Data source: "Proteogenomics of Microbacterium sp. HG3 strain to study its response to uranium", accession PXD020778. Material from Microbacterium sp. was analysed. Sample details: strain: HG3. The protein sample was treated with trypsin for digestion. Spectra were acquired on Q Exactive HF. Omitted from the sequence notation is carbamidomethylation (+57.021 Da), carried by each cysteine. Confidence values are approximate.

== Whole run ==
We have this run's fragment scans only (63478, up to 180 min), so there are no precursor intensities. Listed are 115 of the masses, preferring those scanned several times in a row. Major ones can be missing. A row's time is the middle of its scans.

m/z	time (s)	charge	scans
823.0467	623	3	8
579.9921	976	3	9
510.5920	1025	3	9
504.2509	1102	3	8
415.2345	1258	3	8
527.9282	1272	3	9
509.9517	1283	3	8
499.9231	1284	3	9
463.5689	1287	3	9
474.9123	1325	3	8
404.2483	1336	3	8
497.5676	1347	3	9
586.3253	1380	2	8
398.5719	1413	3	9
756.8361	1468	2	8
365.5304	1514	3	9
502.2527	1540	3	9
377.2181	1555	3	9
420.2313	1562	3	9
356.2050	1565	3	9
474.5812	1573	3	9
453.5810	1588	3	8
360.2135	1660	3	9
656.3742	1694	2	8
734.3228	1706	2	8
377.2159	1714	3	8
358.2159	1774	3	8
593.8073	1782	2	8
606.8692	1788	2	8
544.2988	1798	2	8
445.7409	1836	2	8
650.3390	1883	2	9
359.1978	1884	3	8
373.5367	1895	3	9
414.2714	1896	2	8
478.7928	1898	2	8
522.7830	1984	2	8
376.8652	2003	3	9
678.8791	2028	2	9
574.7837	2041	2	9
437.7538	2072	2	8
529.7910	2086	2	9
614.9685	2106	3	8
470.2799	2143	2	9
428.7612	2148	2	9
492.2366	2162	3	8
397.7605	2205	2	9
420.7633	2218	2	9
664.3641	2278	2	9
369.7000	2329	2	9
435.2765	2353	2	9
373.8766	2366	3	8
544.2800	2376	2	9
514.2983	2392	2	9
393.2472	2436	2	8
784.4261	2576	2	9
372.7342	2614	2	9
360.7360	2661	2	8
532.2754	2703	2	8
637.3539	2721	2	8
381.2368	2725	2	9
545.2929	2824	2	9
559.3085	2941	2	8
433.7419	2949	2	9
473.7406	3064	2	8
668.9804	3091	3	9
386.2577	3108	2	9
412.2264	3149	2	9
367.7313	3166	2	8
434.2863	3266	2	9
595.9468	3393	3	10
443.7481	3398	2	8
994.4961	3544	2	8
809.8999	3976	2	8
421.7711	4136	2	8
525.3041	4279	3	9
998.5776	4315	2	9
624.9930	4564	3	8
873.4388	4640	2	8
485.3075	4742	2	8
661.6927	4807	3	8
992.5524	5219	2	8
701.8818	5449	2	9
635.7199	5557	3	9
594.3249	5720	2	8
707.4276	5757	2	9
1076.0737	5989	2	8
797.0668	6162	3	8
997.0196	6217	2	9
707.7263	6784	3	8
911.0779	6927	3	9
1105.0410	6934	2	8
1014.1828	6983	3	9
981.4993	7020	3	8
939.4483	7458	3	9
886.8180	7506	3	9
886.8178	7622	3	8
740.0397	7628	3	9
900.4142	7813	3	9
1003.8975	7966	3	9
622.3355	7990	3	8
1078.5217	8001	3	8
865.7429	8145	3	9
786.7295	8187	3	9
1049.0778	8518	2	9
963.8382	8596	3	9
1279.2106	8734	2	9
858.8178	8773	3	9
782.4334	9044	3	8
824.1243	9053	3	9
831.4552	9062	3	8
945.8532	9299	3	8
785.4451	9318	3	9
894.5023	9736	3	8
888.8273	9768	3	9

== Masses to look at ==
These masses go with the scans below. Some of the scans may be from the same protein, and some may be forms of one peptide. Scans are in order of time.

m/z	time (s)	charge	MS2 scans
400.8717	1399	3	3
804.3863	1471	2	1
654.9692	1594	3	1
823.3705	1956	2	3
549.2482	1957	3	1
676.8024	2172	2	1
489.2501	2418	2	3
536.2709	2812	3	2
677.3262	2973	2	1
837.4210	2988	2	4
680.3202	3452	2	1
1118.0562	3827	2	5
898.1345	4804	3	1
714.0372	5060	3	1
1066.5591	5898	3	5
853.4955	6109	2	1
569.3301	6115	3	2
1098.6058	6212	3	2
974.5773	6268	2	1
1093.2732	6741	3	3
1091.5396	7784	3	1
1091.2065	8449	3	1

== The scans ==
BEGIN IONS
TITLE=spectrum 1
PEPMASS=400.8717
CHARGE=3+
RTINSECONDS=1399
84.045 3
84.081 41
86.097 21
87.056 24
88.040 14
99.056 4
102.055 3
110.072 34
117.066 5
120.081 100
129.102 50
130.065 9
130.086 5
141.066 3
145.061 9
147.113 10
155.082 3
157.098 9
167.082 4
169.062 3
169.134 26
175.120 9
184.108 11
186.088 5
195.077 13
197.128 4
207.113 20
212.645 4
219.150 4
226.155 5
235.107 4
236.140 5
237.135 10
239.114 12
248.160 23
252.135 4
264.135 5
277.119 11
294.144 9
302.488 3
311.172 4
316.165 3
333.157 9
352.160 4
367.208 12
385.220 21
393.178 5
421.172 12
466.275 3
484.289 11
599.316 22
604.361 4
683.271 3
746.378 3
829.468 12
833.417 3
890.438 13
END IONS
What it could be:
  NPVGSFDVHTK (confident)
Marked peaks: 84.081 K-NH3 immonium, 87.056 a1, 88.040 D immonium, 110.072 H immonium, 117.066 int GS-CO, 120.081 F immonium, 129.102 y1-H2O, 130.086 y1-NH3, 145.061 int GS, 147.113 y1, 157.098 int VG, 169.134 int PV-CO, 184.108 a2, 195.077 b2-NH3, 197.128 int PV, 207.113 int SF-CO, 235.107 int SF, 237.135 int VH, 239.114 int HT, 248.160 y2, 294.144 b3-NH3, 311.172 b3, 352.160 int DVH, 367.208 y3-H2O, 385.220 y3, 466.275 y4-H2O, 484.289 y4, 599.316 y5, 746.378 y6, 833.417 y7, 890.438 y8

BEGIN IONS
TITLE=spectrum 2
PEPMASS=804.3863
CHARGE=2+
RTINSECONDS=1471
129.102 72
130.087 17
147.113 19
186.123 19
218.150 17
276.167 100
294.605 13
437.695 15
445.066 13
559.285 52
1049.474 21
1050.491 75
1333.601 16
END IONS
What it could be:
  VRDLYASEDPADTR (tentative)
Source protein: Phosphoribosylaminoimidazolesuccinocarboxamide synthase (NMQ05_01945, A0ACD4B7I9, Microbacterium maritypicum), if the peptide is right
Marked peaks: 276.167 y2, 559.285 y5, 1049.474 b9

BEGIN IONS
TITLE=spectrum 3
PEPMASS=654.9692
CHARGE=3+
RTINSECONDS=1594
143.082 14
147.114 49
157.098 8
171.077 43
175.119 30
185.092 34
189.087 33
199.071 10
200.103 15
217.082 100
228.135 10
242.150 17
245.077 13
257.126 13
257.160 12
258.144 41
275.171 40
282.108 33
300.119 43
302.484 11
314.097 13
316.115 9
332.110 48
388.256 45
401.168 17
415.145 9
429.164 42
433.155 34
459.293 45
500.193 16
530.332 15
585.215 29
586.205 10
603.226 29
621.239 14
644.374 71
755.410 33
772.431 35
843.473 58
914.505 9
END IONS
What it could be:
  TDDTSTPSDEAAQNAALQK (confident)
Marked peaks: 143.082 int AA, 147.114 y1, 157.098 int PS-CO, 185.092 int PS, 189.087 a2, 199.071 b2-H2O, 200.103 int AQ, 217.082 b2, 242.150 int LQ, 245.077 int DE, 257.126 int NAA, 257.160 y2-H2O, 258.144 y2-NH3, 275.171 y2, 282.108 int PSD-H2O, 300.119 int PSD, 314.097 b3-H2O, 316.115 int DEA, 332.110 b3, 388.256 y3, 401.168 int TPSD, 415.145 b4-H2O, 429.164 int PSDE, 433.155 b4, 459.293 y4, 530.332 y5, 603.226 b6-H2O, 621.239 b6, 644.374 y6, 755.410 y7-NH3, 772.431 y7, 843.473 y8, 914.505 y9

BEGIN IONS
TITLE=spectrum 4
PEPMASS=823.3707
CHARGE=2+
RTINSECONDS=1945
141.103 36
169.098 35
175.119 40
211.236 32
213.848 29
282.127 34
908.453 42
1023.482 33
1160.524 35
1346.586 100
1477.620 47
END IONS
What it could be:
  APMGEHDENITFER (fairly confident)
Source protein: Phosphoribosylaminoimidazolesuccinocarboxamide synthase (NMQ05_01945, A0ACD4B7I9, Microbacterium maritypicum)
Marked peaks: 141.103 a2, 169.098 b2, 175.119 y1, 282.127 b3-H2O, 908.453 y7, 1023.482 y8, 1160.524 y9, 1346.586 y11, 1477.620 y12

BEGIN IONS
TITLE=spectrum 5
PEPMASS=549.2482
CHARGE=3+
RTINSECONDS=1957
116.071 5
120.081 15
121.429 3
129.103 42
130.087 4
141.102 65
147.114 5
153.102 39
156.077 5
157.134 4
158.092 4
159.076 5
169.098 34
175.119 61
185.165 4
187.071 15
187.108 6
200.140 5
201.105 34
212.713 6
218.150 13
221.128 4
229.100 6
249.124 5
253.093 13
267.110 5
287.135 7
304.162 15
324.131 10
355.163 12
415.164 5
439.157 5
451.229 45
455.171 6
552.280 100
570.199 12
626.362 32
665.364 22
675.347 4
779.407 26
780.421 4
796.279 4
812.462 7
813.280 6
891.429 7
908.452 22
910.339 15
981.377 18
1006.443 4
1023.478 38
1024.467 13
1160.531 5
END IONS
Same neutral mass as scan 4, in a different charge state and at about the same time. The peaks in common include that scan's b2, y1, y7, y8 and y9.
What it could be:
  APMGEHDENITFER (confident)
Source protein: Phosphoribosylaminoimidazolesuccinocarboxamide synthase (NMQ05_01945, A0ACD4B7I9, Microbacterium maritypicum)
Marked peaks: 120.081 F immonium, 141.102 a2, 158.092 y1-NH3, 159.076 int GE-CO, 169.098 b2, 175.119 y1, 187.071 int GE, 201.105 int PM-CO, 221.128 int TF-CO, 229.100 int PM, 249.124 int TF, 253.093 int HD, 267.110 int EH, 287.135 y2-NH3, 304.162 y2, 324.131 int GEH, 415.164 int PMGE, 439.157 int GEHD, 451.229 y3, 455.171 int MGEH, 552.280 y4, 665.364 y5, 779.407 y6, 891.429 y7-NH3, 908.452 y7, 981.377 b9, 1006.443 y8-NH3, 1023.478 y8, 1160.531 y9

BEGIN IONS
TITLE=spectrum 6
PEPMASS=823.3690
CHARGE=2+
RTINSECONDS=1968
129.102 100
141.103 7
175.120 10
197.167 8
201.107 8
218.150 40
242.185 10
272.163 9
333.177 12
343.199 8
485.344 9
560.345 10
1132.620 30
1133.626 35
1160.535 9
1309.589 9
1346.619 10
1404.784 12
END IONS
What it could be:
  APMGEHDENITFER (tentative)
Source protein: Phosphoribosylaminoimidazolesuccinocarboxamide synthase (NMQ05_01945, A0ACD4B7I9, Microbacterium maritypicum), if the peptide is right
Marked peaks: 141.103 a2, 175.120 y1, 1160.535 y9, 1346.619 y11

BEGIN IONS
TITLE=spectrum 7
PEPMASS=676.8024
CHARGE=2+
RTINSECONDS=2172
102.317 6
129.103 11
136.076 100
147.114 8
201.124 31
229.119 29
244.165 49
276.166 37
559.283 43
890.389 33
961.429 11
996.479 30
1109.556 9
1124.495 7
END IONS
What it could be:
  DLYASEDPADTR (fairly confident)
Source protein: Phosphoribosylaminoimidazolesuccinocarboxamide synthase (NMQ05_01945, A0ACD4B7I9, Microbacterium maritypicum)
Marked peaks: 136.076 Y immonium, 201.124 a2, 229.119 b2, 276.166 y2, 559.283 y5, 890.389 y8, 961.429 y9, 1124.495 y10

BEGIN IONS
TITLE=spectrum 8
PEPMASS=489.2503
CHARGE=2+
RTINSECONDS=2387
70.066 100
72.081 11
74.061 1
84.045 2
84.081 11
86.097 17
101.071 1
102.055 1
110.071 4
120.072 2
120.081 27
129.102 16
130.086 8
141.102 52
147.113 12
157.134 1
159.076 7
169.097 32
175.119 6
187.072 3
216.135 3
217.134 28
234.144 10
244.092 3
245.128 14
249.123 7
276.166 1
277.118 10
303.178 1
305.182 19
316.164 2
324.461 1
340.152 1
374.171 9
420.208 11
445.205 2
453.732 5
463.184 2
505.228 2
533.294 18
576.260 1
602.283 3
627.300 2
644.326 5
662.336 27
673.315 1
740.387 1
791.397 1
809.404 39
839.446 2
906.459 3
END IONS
What it could be:
  APFEIDASK (confident)
Marked peaks: 70.066 P immonium, 84.045 E-H2O immonium, 84.081 K-NH3 immonium, 86.097 L/I immonium, 102.055 E immonium, 120.081 F immonium, 129.102 y1-H2O, 130.086 y1-NH3, 141.102 a2, 147.113 y1, 159.076 int AS, 169.097 b2, 187.072 int DA, 216.135 y2-H2O, 217.134 int PF-CO, 234.144 y2, 245.128 int PF, 249.123 int FE-CO, 277.118 int FE, 305.182 y3, 316.164 b3, 374.171 int PFE, 420.208 y4, 445.205 b4, 453.732 y8++, 505.228 int FEID, 533.294 y5, 602.283 int PFEID, 644.326 y6-H2O, 662.336 y6, 673.315 b6, 791.397 y7-H2O, 809.404 y7, 906.459 y8

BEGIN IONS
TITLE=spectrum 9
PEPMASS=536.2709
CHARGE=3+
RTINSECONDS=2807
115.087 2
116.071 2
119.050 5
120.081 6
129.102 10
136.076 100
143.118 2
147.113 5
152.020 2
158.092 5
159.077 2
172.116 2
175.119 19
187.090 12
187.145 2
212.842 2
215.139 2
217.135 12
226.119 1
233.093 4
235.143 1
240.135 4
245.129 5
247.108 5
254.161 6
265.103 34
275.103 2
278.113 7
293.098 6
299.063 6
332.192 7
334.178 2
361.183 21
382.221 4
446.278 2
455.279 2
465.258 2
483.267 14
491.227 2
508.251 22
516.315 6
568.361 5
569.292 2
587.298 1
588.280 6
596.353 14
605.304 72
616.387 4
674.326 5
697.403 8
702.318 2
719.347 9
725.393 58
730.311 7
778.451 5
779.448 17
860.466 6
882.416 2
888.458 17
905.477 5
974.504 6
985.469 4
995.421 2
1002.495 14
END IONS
What it could be:
  RPQTLEYNPFGER (confident)
Marked peaks: 120.081 F immonium, 136.076 Y immonium, 158.092 y1-NH3, 175.119 y1, 187.145 int TL-CO, 215.139 int TL, 217.135 int PF-CO, 226.119 int PQ, 245.129 int PF, 254.161 b2, 278.113 int YN, 361.183 y3, 382.221 b3, 465.258 b4-H2O, 483.267 b4, 491.227 y4-NH3, 508.251 y4, 569.292 int PQTLE, 587.298 y5-H2O, 588.280 y5-NH3, 596.353 b5, 605.304 y5, 697.403 a6, 702.318 y6-NH3, 719.347 y6, 725.393 b6, 860.466 a7, 882.416 y7, 888.458 b7, 974.504 a8, 985.469 b8-NH3, 1002.495 b8

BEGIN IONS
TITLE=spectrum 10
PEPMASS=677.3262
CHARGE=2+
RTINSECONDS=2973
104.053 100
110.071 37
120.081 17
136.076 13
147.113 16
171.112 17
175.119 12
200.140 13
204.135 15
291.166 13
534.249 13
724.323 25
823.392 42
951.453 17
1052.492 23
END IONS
What it could be:
  LGMTQVW(kyn)NESGK (fairly confident)
Source protein: Large ribosomal subunit protein uL3 (rplC, A0AAJ5V914, Microbacterium maritypicum)
Marked peaks: 104.053 M immonium, 147.113 y1, 171.112 b2, 204.135 y2, 291.166 y3, 534.249 y5, 724.323 y6, 823.392 y7, 951.453 y8, 1052.492 y9

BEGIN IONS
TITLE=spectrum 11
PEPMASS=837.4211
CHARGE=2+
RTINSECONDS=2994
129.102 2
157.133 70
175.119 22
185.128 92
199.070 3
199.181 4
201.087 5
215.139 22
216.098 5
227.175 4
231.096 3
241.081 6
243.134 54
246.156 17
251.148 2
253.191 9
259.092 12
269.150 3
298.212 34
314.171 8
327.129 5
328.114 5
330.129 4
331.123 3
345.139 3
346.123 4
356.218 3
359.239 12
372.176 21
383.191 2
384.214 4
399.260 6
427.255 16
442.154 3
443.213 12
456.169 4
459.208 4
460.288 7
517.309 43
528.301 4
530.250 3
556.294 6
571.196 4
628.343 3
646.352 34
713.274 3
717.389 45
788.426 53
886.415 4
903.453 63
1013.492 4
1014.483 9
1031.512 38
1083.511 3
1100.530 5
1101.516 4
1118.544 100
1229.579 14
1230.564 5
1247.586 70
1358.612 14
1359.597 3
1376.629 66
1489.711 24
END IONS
What it could be:
  AIIEESQDAAEGTLAR (confident)
Marked peaks: 157.133 a2, 175.119 y1, 185.128 b2, 199.181 int II-CO, 201.087 int AE, 215.139 int TL, 216.098 int SQ, 227.175 int II, 231.096 int EE-CO, 241.081 int EE-H2O, 243.134 int IE, 246.156 y2, 259.092 int EE, 298.212 b3, 327.129 int ESQ-H2O, 328.114 int EES-H2O, 331.123 int SQD, 345.139 int ESQ, 346.123 int EES, 356.218 int IIE, 359.239 y3, 372.176 int IEE, 399.260 a4, 427.255 b4, 459.208 int IEES, 460.288 y4, 517.309 y5, 528.301 a5, 556.294 b5, 628.343 y6-H2O, 646.352 y6, 717.389 y7, 788.426 y8, 886.415 b8, 903.453 y9, 1013.492 y10-H2O, 1014.483 y10-NH3, 1031.512 y10, 1100.530 y11-H2O, 1101.516 y11-NH3, 1118.544 y11, 1229.579 y12-H2O, 1230.564 y12-NH3, 1247.586 y12, 1358.612 y13-H2O, 1359.597 y13-NH3, 1376.629 y13, 1489.711 y14

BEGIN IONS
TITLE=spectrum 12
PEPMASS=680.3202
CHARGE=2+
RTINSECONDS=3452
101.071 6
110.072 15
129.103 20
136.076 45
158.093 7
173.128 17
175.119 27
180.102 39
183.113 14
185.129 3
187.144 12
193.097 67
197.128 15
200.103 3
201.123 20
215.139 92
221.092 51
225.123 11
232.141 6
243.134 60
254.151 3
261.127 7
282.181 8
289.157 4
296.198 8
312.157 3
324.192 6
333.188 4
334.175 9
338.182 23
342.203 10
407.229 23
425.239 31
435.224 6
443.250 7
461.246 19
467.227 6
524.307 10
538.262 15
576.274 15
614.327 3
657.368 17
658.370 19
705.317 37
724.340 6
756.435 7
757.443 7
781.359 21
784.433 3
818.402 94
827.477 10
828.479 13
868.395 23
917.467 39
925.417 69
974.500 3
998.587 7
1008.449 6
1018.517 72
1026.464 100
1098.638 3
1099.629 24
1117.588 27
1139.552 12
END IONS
What it could be:
  GYITGSGWAEYR (fairly confident)
  GYLTGSGWAEYR (doubtful)
Mass alone cannot separate the I and L versions.
Source protein: a variant or close relative of Phosphoribosylaminoimidazolesuccinocarboxamide synthase (NMQ05_01945, A0ACD4B7I9, Microbacterium maritypicum)
Marked peaks, assuming the first: 136.076 Y immonium, 158.093 y1-NH3, 175.119 y1, 193.097 a2, 221.092 b2, 334.175 b3, 338.182 y2, 407.229 a4, 435.224 b4, 467.227 y3, 538.262 y4, 724.340 y5, 781.359 y6, 868.395 y7, 925.417 y8, 1008.449 y9-H2O, 1026.464 y9, 1139.552 y10
Another precursor seems to contribute: ELVTVIEDQTGR, 2+, precursor 680.36. Ions: 232.141 y2, 243.134 b2, 333.188 y3, 342.203 b3, 443.250 b4, 461.246 y4, 576.274 y5, 705.317 y6, 818.402 y7, 917.467 y8, 1018.517 y9, 1117.588 y10

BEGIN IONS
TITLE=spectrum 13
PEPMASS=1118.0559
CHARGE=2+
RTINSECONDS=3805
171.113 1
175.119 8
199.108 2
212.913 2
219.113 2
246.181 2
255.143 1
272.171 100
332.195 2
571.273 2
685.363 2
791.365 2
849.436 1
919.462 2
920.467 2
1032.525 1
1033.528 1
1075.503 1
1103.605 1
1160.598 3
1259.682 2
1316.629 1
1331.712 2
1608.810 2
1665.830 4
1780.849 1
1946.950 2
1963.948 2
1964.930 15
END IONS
What it could be:
  TPEKDGYNAVQIAYGQIDPR (fairly confident)
Source protein: Large ribosomal subunit protein uL3 (rplC, A0AAJ5V914, Microbacterium maritypicum)
Marked peaks: 171.113 a2, 175.119 y1, 199.108 b2, 255.143 y2-NH3, 272.171 y2, 571.273 b5, 685.363 y6, 791.365 b7, 919.462 y8, 920.467 y8 13C, 1075.503 b10, 1160.598 y10, 1259.682 y11, 1316.629 b12, 1963.948 b18

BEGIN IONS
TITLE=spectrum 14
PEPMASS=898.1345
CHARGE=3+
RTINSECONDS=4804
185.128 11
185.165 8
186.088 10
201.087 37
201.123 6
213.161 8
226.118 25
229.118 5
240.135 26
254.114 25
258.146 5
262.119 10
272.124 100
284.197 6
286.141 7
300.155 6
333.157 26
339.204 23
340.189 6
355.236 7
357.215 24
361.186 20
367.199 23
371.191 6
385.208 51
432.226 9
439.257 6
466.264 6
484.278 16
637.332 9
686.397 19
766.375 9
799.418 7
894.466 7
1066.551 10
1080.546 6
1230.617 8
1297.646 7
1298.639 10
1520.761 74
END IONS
What it could be:
  EAALVANFVEKPDLETAKEYIADR (fairly confident)
Marked peaks: 185.128 int AL, 185.165 int LV-CO, 186.088 int AN, 201.087 b2, 201.123 int VE-CO, 213.161 int LV, 229.118 int VE, 240.135 int EK-H2O, 254.114 b3-H2O, 258.146 int EK, 262.119 int NF, 272.124 b3, 284.197 int ALV, 300.155 int IAD, 333.157 int ANF, 355.236 int AALV, 357.215 a4, 361.186 y3, 367.199 b4-H2O, 385.208 b4, 432.226 int VANF, 466.264 b5-H2O, 484.278 b5, 637.332 y5, 766.375 y6, 894.466 y7, 1066.551 y9, 1520.761 y13

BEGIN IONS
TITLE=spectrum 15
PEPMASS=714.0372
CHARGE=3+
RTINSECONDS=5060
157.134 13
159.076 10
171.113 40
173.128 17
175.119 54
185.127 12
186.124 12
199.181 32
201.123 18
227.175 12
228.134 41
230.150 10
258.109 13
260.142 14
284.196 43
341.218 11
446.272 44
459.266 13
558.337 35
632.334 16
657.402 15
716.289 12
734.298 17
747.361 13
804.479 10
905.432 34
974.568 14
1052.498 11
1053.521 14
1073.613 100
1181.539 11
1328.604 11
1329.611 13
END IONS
What it could be:
  GLILADTKFEFGTDADGTLR (confident)
Source protein: Phosphoribosylaminoimidazolesuccinocarboxamide synthase (NMQ05_01945, A0ACD4B7I9, Microbacterium maritypicum)
Marked peaks: 171.113 b2, 175.119 y1, 186.124 y3-H2O++, 284.196 b3, 446.272 y4, 632.334 y6, 747.361 y7, 905.432 y9, 1052.498 y10, 1181.539 y11, 1328.604 y12, 1329.611 y12 13C

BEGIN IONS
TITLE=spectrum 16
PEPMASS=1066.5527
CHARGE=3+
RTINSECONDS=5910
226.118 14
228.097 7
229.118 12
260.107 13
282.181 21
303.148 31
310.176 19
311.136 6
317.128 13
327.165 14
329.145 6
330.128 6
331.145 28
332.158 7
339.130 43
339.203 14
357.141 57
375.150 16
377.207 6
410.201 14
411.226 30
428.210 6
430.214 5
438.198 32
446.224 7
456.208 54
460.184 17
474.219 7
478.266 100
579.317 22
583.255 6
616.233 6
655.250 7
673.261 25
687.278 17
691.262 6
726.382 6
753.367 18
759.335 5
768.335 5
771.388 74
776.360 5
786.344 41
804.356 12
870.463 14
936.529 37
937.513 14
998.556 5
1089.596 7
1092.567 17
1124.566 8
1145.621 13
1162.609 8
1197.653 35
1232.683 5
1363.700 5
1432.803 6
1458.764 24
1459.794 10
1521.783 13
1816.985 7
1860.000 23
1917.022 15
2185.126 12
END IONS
What it could be:
  ESGTVCGIPLPAGLQNGDRLPEPLFTPAYK (fairly confident)
Source protein: Phosphoribosylaminoimidazolesuccinocarboxamide synthase (NMQ05_01945, A0ACD4B7I9, Microbacterium maritypicum)
Marked peaks: 226.118 int PAG, 260.107 int VC, 282.181 int LPA, 310.176 y2, 317.128 int VCG, 331.145 int CGI, 332.158 int PAY, 339.203 int LPAG, 357.141 b4-H2O, 375.150 b4, 411.226 y7-H2O++, 430.214 int VCGI, 446.224 a5, 456.208 b5-H2O, 474.219 b5, 478.266 y4, 579.317 y5, 616.233 b6-H2O, 673.261 b7-H2O, 691.262 b7, 726.382 y6, 776.360 a8, 786.344 b8-H2O, 804.356 b8, 936.529 y8, 1092.567 y20++, 1162.609 y10, 1197.653 y22++
Another precursor seems to contribute: TIPALELNDGNSIPQLGYGVFKVPPAETEK, 3+, precursor 1066.56. Ions: 771.388 y7, 998.556 y9, 1145.621 y10, 1860.000 y17

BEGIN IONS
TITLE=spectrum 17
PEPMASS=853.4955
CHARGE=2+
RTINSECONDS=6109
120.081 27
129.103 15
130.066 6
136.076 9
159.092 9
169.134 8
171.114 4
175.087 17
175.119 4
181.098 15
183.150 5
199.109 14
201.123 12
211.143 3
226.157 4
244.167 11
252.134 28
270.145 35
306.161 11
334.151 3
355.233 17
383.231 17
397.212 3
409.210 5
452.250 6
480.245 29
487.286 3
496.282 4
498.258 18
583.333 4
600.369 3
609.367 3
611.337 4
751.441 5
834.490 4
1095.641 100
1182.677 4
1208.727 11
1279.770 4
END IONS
What it could be:
  DLPTAIPEGLVIAATPK (fairly confident)
Marked peaks: 129.103 y1-H2O, 171.114 int GL, 181.098 int PT-H2O, 183.150 int LP-CO, 199.109 int PT, 201.123 a2, 211.143 int LP, 226.157 y2-H2O, 244.167 y2, 252.134 int PTA-H2O, 270.145 int PTA, 355.233 int VIAA, 383.231 int LPTA, 409.210 b4-H2O, 480.245 b5-H2O, 487.286 y5, 498.258 b5, 583.333 y6-NH3, 600.369 y6, 611.337 b6, 1095.641 y11, 1208.727 y12, 1279.770 y13

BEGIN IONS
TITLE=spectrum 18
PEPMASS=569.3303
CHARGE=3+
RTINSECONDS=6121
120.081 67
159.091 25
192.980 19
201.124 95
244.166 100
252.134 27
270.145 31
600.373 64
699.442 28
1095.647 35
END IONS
The same neutral mass as scan 17, in a different charge state and at about the same time. Shared peaks include scan 17's y2, y6 and y11.
What it could be:
  DLPTAIPEGLVIAATPK (fairly confident)
Marked peaks: 201.124 a2, 244.166 y2, 252.134 int PTA-H2O, 270.145 int PTA, 600.373 y6, 699.442 y7, 1095.647 y11

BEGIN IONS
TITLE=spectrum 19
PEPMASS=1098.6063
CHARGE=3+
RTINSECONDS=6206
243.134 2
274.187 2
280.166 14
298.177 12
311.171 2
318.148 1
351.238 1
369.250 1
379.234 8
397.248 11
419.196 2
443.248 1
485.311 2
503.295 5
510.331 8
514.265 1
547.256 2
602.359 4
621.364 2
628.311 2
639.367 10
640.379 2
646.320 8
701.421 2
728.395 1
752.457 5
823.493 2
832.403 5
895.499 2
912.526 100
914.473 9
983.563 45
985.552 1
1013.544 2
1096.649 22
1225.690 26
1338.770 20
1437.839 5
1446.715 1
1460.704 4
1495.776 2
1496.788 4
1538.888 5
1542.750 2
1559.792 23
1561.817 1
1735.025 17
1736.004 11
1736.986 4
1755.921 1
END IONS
What it could be:
  LGM(ox)TQVWNESGKLVPVTVIELAPNVVTQVR (confident)
Source protein: Large ribosomal subunit protein uL3 (rplC, A0AAJ5V914, Microbacterium maritypicum)
Marked peaks: 243.134 int IE, 274.187 y2, 280.166 int PVT-H2O, 298.177 int PVT, 311.171 int PNV, 318.148 b3, 397.248 int VPVT, 419.196 b4, 443.248 int TVIE, 503.295 y4, 510.331 int PVTVI, 547.256 b5, 602.359 y5, 628.311 b6-H2O, 639.367 int PVTVIE, 646.320 b6, 701.421 y6, 832.403 b7, 895.499 y8-NH3, 912.526 y8, 983.563 y9, 1096.649 y10, 1225.690 y11, 1338.770 y12, 1437.839 y13, 1460.704 b13, 1538.888 y14, 1542.750 b14-NH3, 1559.792 b14, 1735.025 y16, 1755.921 b16

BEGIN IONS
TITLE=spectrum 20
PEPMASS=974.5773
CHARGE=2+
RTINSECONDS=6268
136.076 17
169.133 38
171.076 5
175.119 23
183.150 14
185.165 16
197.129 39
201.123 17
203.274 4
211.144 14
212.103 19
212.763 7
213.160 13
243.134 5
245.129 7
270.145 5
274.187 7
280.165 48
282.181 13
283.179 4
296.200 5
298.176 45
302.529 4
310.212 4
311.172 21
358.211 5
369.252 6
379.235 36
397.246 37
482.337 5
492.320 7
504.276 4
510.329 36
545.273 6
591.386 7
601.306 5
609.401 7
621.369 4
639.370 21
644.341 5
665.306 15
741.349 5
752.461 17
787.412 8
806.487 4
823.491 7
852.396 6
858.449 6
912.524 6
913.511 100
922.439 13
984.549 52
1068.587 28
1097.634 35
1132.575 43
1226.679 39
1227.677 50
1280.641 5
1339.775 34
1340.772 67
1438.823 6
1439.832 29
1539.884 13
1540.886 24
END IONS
What it could be:
  LVPVTVIELAPNVVTQ(deam)VR (fairly confident)
  LVPVTVIELAPN(deam)VVTQVR (doubtful)
The peaks do not settle the modification site.
Source protein: Large ribosomal subunit protein uL3 (rplC, A0AAJ5V914, Microbacterium maritypicum)
Marked peaks, assuming the first: 175.119 y1, 185.165 a2, 213.160 b2, 274.187 y2, 280.165 int PVT-H2O, 282.181 int LAP, 296.200 int VPV, 298.176 int PVT, 310.212 b3, 311.172 int PNV, 397.246 int VPVT, 482.337 a5, 492.320 b5-H2O, 504.276 y4, 510.329 b5, 591.386 b6-H2O, 609.401 b6, 639.370 int PVTVIE, 913.511 y8, 984.549 y9, 1097.634 y10, 1226.679 y11, 1227.677 y11 13C, 1339.775 y12, 1438.823 y13, 1539.884 y14, 1540.886 y14 13C

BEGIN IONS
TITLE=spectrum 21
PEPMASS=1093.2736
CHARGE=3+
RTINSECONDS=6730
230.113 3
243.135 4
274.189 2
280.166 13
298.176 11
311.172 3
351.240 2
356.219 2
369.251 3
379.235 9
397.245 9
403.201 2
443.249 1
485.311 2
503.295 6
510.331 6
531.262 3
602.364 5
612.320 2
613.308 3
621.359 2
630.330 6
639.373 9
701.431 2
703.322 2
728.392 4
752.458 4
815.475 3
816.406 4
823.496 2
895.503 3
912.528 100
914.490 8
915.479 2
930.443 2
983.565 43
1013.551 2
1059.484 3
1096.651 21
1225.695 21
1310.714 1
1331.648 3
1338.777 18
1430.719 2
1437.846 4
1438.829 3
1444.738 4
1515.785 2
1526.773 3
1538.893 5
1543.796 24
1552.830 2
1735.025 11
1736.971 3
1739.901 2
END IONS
Against scan 19, this peptide measures about 16.00 Da lighter. The peaks in common include scan 19's y8, y9, y10, y11, y12, y13, y14 and y16. Shifted by that mass: that scan's b4 to 403.201, b5 to 531.262, b6 to 630.330, b7 to 816.406, b14 to 1543.796.
What it could be:
  LGMTQVWNESGKLVPVTVIELAPNVVTQVR (confident)
Source protein: Large ribosomal subunit protein uL3 (rplC, A0AAJ5V914, Microbacterium maritypicum)
Marked peaks: 230.113 int TQ, 243.135 int IE, 274.189 y2, 280.166 int PVT-H2O, 298.176 int PVT, 311.172 int PNV, 356.219 int IEL, 397.245 int VPVT, 403.201 b4, 443.249 int TVIE, 503.295 y4, 510.331 int PVTVI, 531.262 b5, 602.364 y5, 612.320 b6-H2O, 613.308 b6-NH3, 630.330 b6, 639.373 int PVTVIE, 701.431 y6, 815.475 y7, 816.406 b7, 895.503 y8-NH3, 912.528 y8, 930.443 b8, 983.565 y9, 1059.484 b9, 1096.651 y10, 1225.695 y11, 1331.648 b12, 1338.777 y12, 1437.846 y13, 1444.738 b13, 1526.773 b14-NH3, 1538.893 y14, 1543.796 b14, 1735.025 y16

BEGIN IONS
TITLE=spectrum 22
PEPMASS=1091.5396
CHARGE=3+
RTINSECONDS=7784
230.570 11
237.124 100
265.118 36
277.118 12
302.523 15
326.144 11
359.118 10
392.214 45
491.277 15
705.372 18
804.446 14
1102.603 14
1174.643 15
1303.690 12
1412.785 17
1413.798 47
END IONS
What it could be:
  TADAADYSLGQELTVDGLFEAGQLVDVVGTSK as its M+3 isotope (tentative)
  TADAADYSLGQ(deam)ELTVDGLFEAGQLVDVVGTSK as its M+2 isotope (doubtful)
The 1 Da shift has two readings: isotope or deamidation.
Source protein: a variant or close relative of Large ribosomal subunit protein uL3 (rplC, A0AAJ5V914, Microbacterium maritypicum), if the peptide is right
Marked peaks, assuming the first: 392.214 y4, 491.277 y5, 705.372 y7, 804.446 y8, 1102.603 y11

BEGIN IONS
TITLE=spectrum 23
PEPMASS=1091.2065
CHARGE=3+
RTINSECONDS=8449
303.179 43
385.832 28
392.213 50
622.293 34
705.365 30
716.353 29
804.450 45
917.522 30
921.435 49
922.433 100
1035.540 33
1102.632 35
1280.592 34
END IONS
What it could be:
  TADAADYSLGQELTVDGLFEAGQLVDVVGTSK as its M+2 isotope (tentative)
  TADAADYSLGQ(deam)ELTVDGLFEAGQLVDVVGTSK as its M+1 isotope (doubtful)
  TADAADYSLGQELTVDGLFEAGQ(deam)LVDVVGTSK as its M+1 isotope (doubtful)
The 1 Da shift has two readings: isotope or deamidation.
Source protein: a variant or close relative of Large ribosomal subunit protein uL3 (rplC, A0AAJ5V914, Microbacterium maritypicum), if the peptide is right
Marked peaks, assuming the first: 392.213 y4, 705.365 y7, 804.450 y8, 917.522 y9, 1102.632 y11

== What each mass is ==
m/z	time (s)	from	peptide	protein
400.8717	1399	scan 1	NPVGSFDVHTK	-
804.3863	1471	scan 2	VRDLYASEDPADTR (uncertain)	Phosphoribosylaminoimidazolesuccinocarboxamide synthase (A0ACD4B7I9), if the peptide is right
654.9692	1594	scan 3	TDDTSTPSDEAAQNAALQK	-
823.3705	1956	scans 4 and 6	APMGEHDENITFER	Phosphoribosylaminoimidazolesuccinocarboxamide synthase (A0ACD4B7I9)
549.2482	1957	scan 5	APMGEHDENITFER	Phosphoribosylaminoimidazolesuccinocarboxamide synthase (A0ACD4B7I9)
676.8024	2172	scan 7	DLYASEDPADTR	Phosphoribosylaminoimidazolesuccinocarboxamide synthase (A0ACD4B7I9)
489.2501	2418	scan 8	APFEIDASK	-
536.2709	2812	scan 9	RPQTLEYNPFGER	-
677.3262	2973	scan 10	LGMTQVW(kyn)NESGK	rplC
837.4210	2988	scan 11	AIIEESQDAAEGTLAR	-
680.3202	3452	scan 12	GYITGSGWAEYR	a variant or close relative of Phosphoribosylaminoimidazolesuccinocarboxamide synthase (A0ACD4B7I9)
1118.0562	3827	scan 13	TPEKDGYNAVQIAYGQIDPR	rplC
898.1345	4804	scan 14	EAALVANFVEKPDLETAKEYIADR	-
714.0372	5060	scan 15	GLILADTKFEFGTDADGTLR	Phosphoribosylaminoimidazolesuccinocarboxamide synthase (A0ACD4B7I9)
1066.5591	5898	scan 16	ESGTVCGIPLPAGLQNGDRLPEPLFTPAYK	Phosphoribosylaminoimidazolesuccinocarboxamide synthase (A0ACD4B7I9)
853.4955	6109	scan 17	DLPTAIPEGLVIAATPK	-
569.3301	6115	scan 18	DLPTAIPEGLVIAATPK	-
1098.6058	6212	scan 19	LGM(ox)TQVWNESGKLVPVTVIELAPNVVTQVR	rplC
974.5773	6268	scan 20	LVPVTVIELAPNVVTQ(deam)VR (site uncertain)	rplC
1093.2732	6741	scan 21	LGMTQVWNESGKLVPVTVIELAPNVVTQVR	rplC
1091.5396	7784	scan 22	TADAADYSLGQELTVDGLFEAGQLVDVVGTSK as its M+3 isotope (only a guess)	a variant or close relative of rplC, if the peptide is right
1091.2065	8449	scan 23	TADAADYSLGQELTVDGLFEAGQLVDVVGTSK as its M+2 isotope (only a guess)	a variant or close relative of rplC, if the peptide is right

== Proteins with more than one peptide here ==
- Scans 4, 5, 7, 12, 15 and 16: 5 peptides of Phosphoribosylaminoimidazolesuccinocarboxamide synthase (NMQ05_01945, A0ACD4B7I9, Microbacterium maritypicum) or of its close relatives. Scans 2 and 6 may belong here too.
- Scans 10, 13, 19, 20 and 21: 4 peptides of Large ribosomal subunit protein uL3 (rplC, A0AAJ5V914, Microbacterium maritypicum). These scans cover residues 17-66 of its 219 residues. Scans 22 and 23 may belong here too.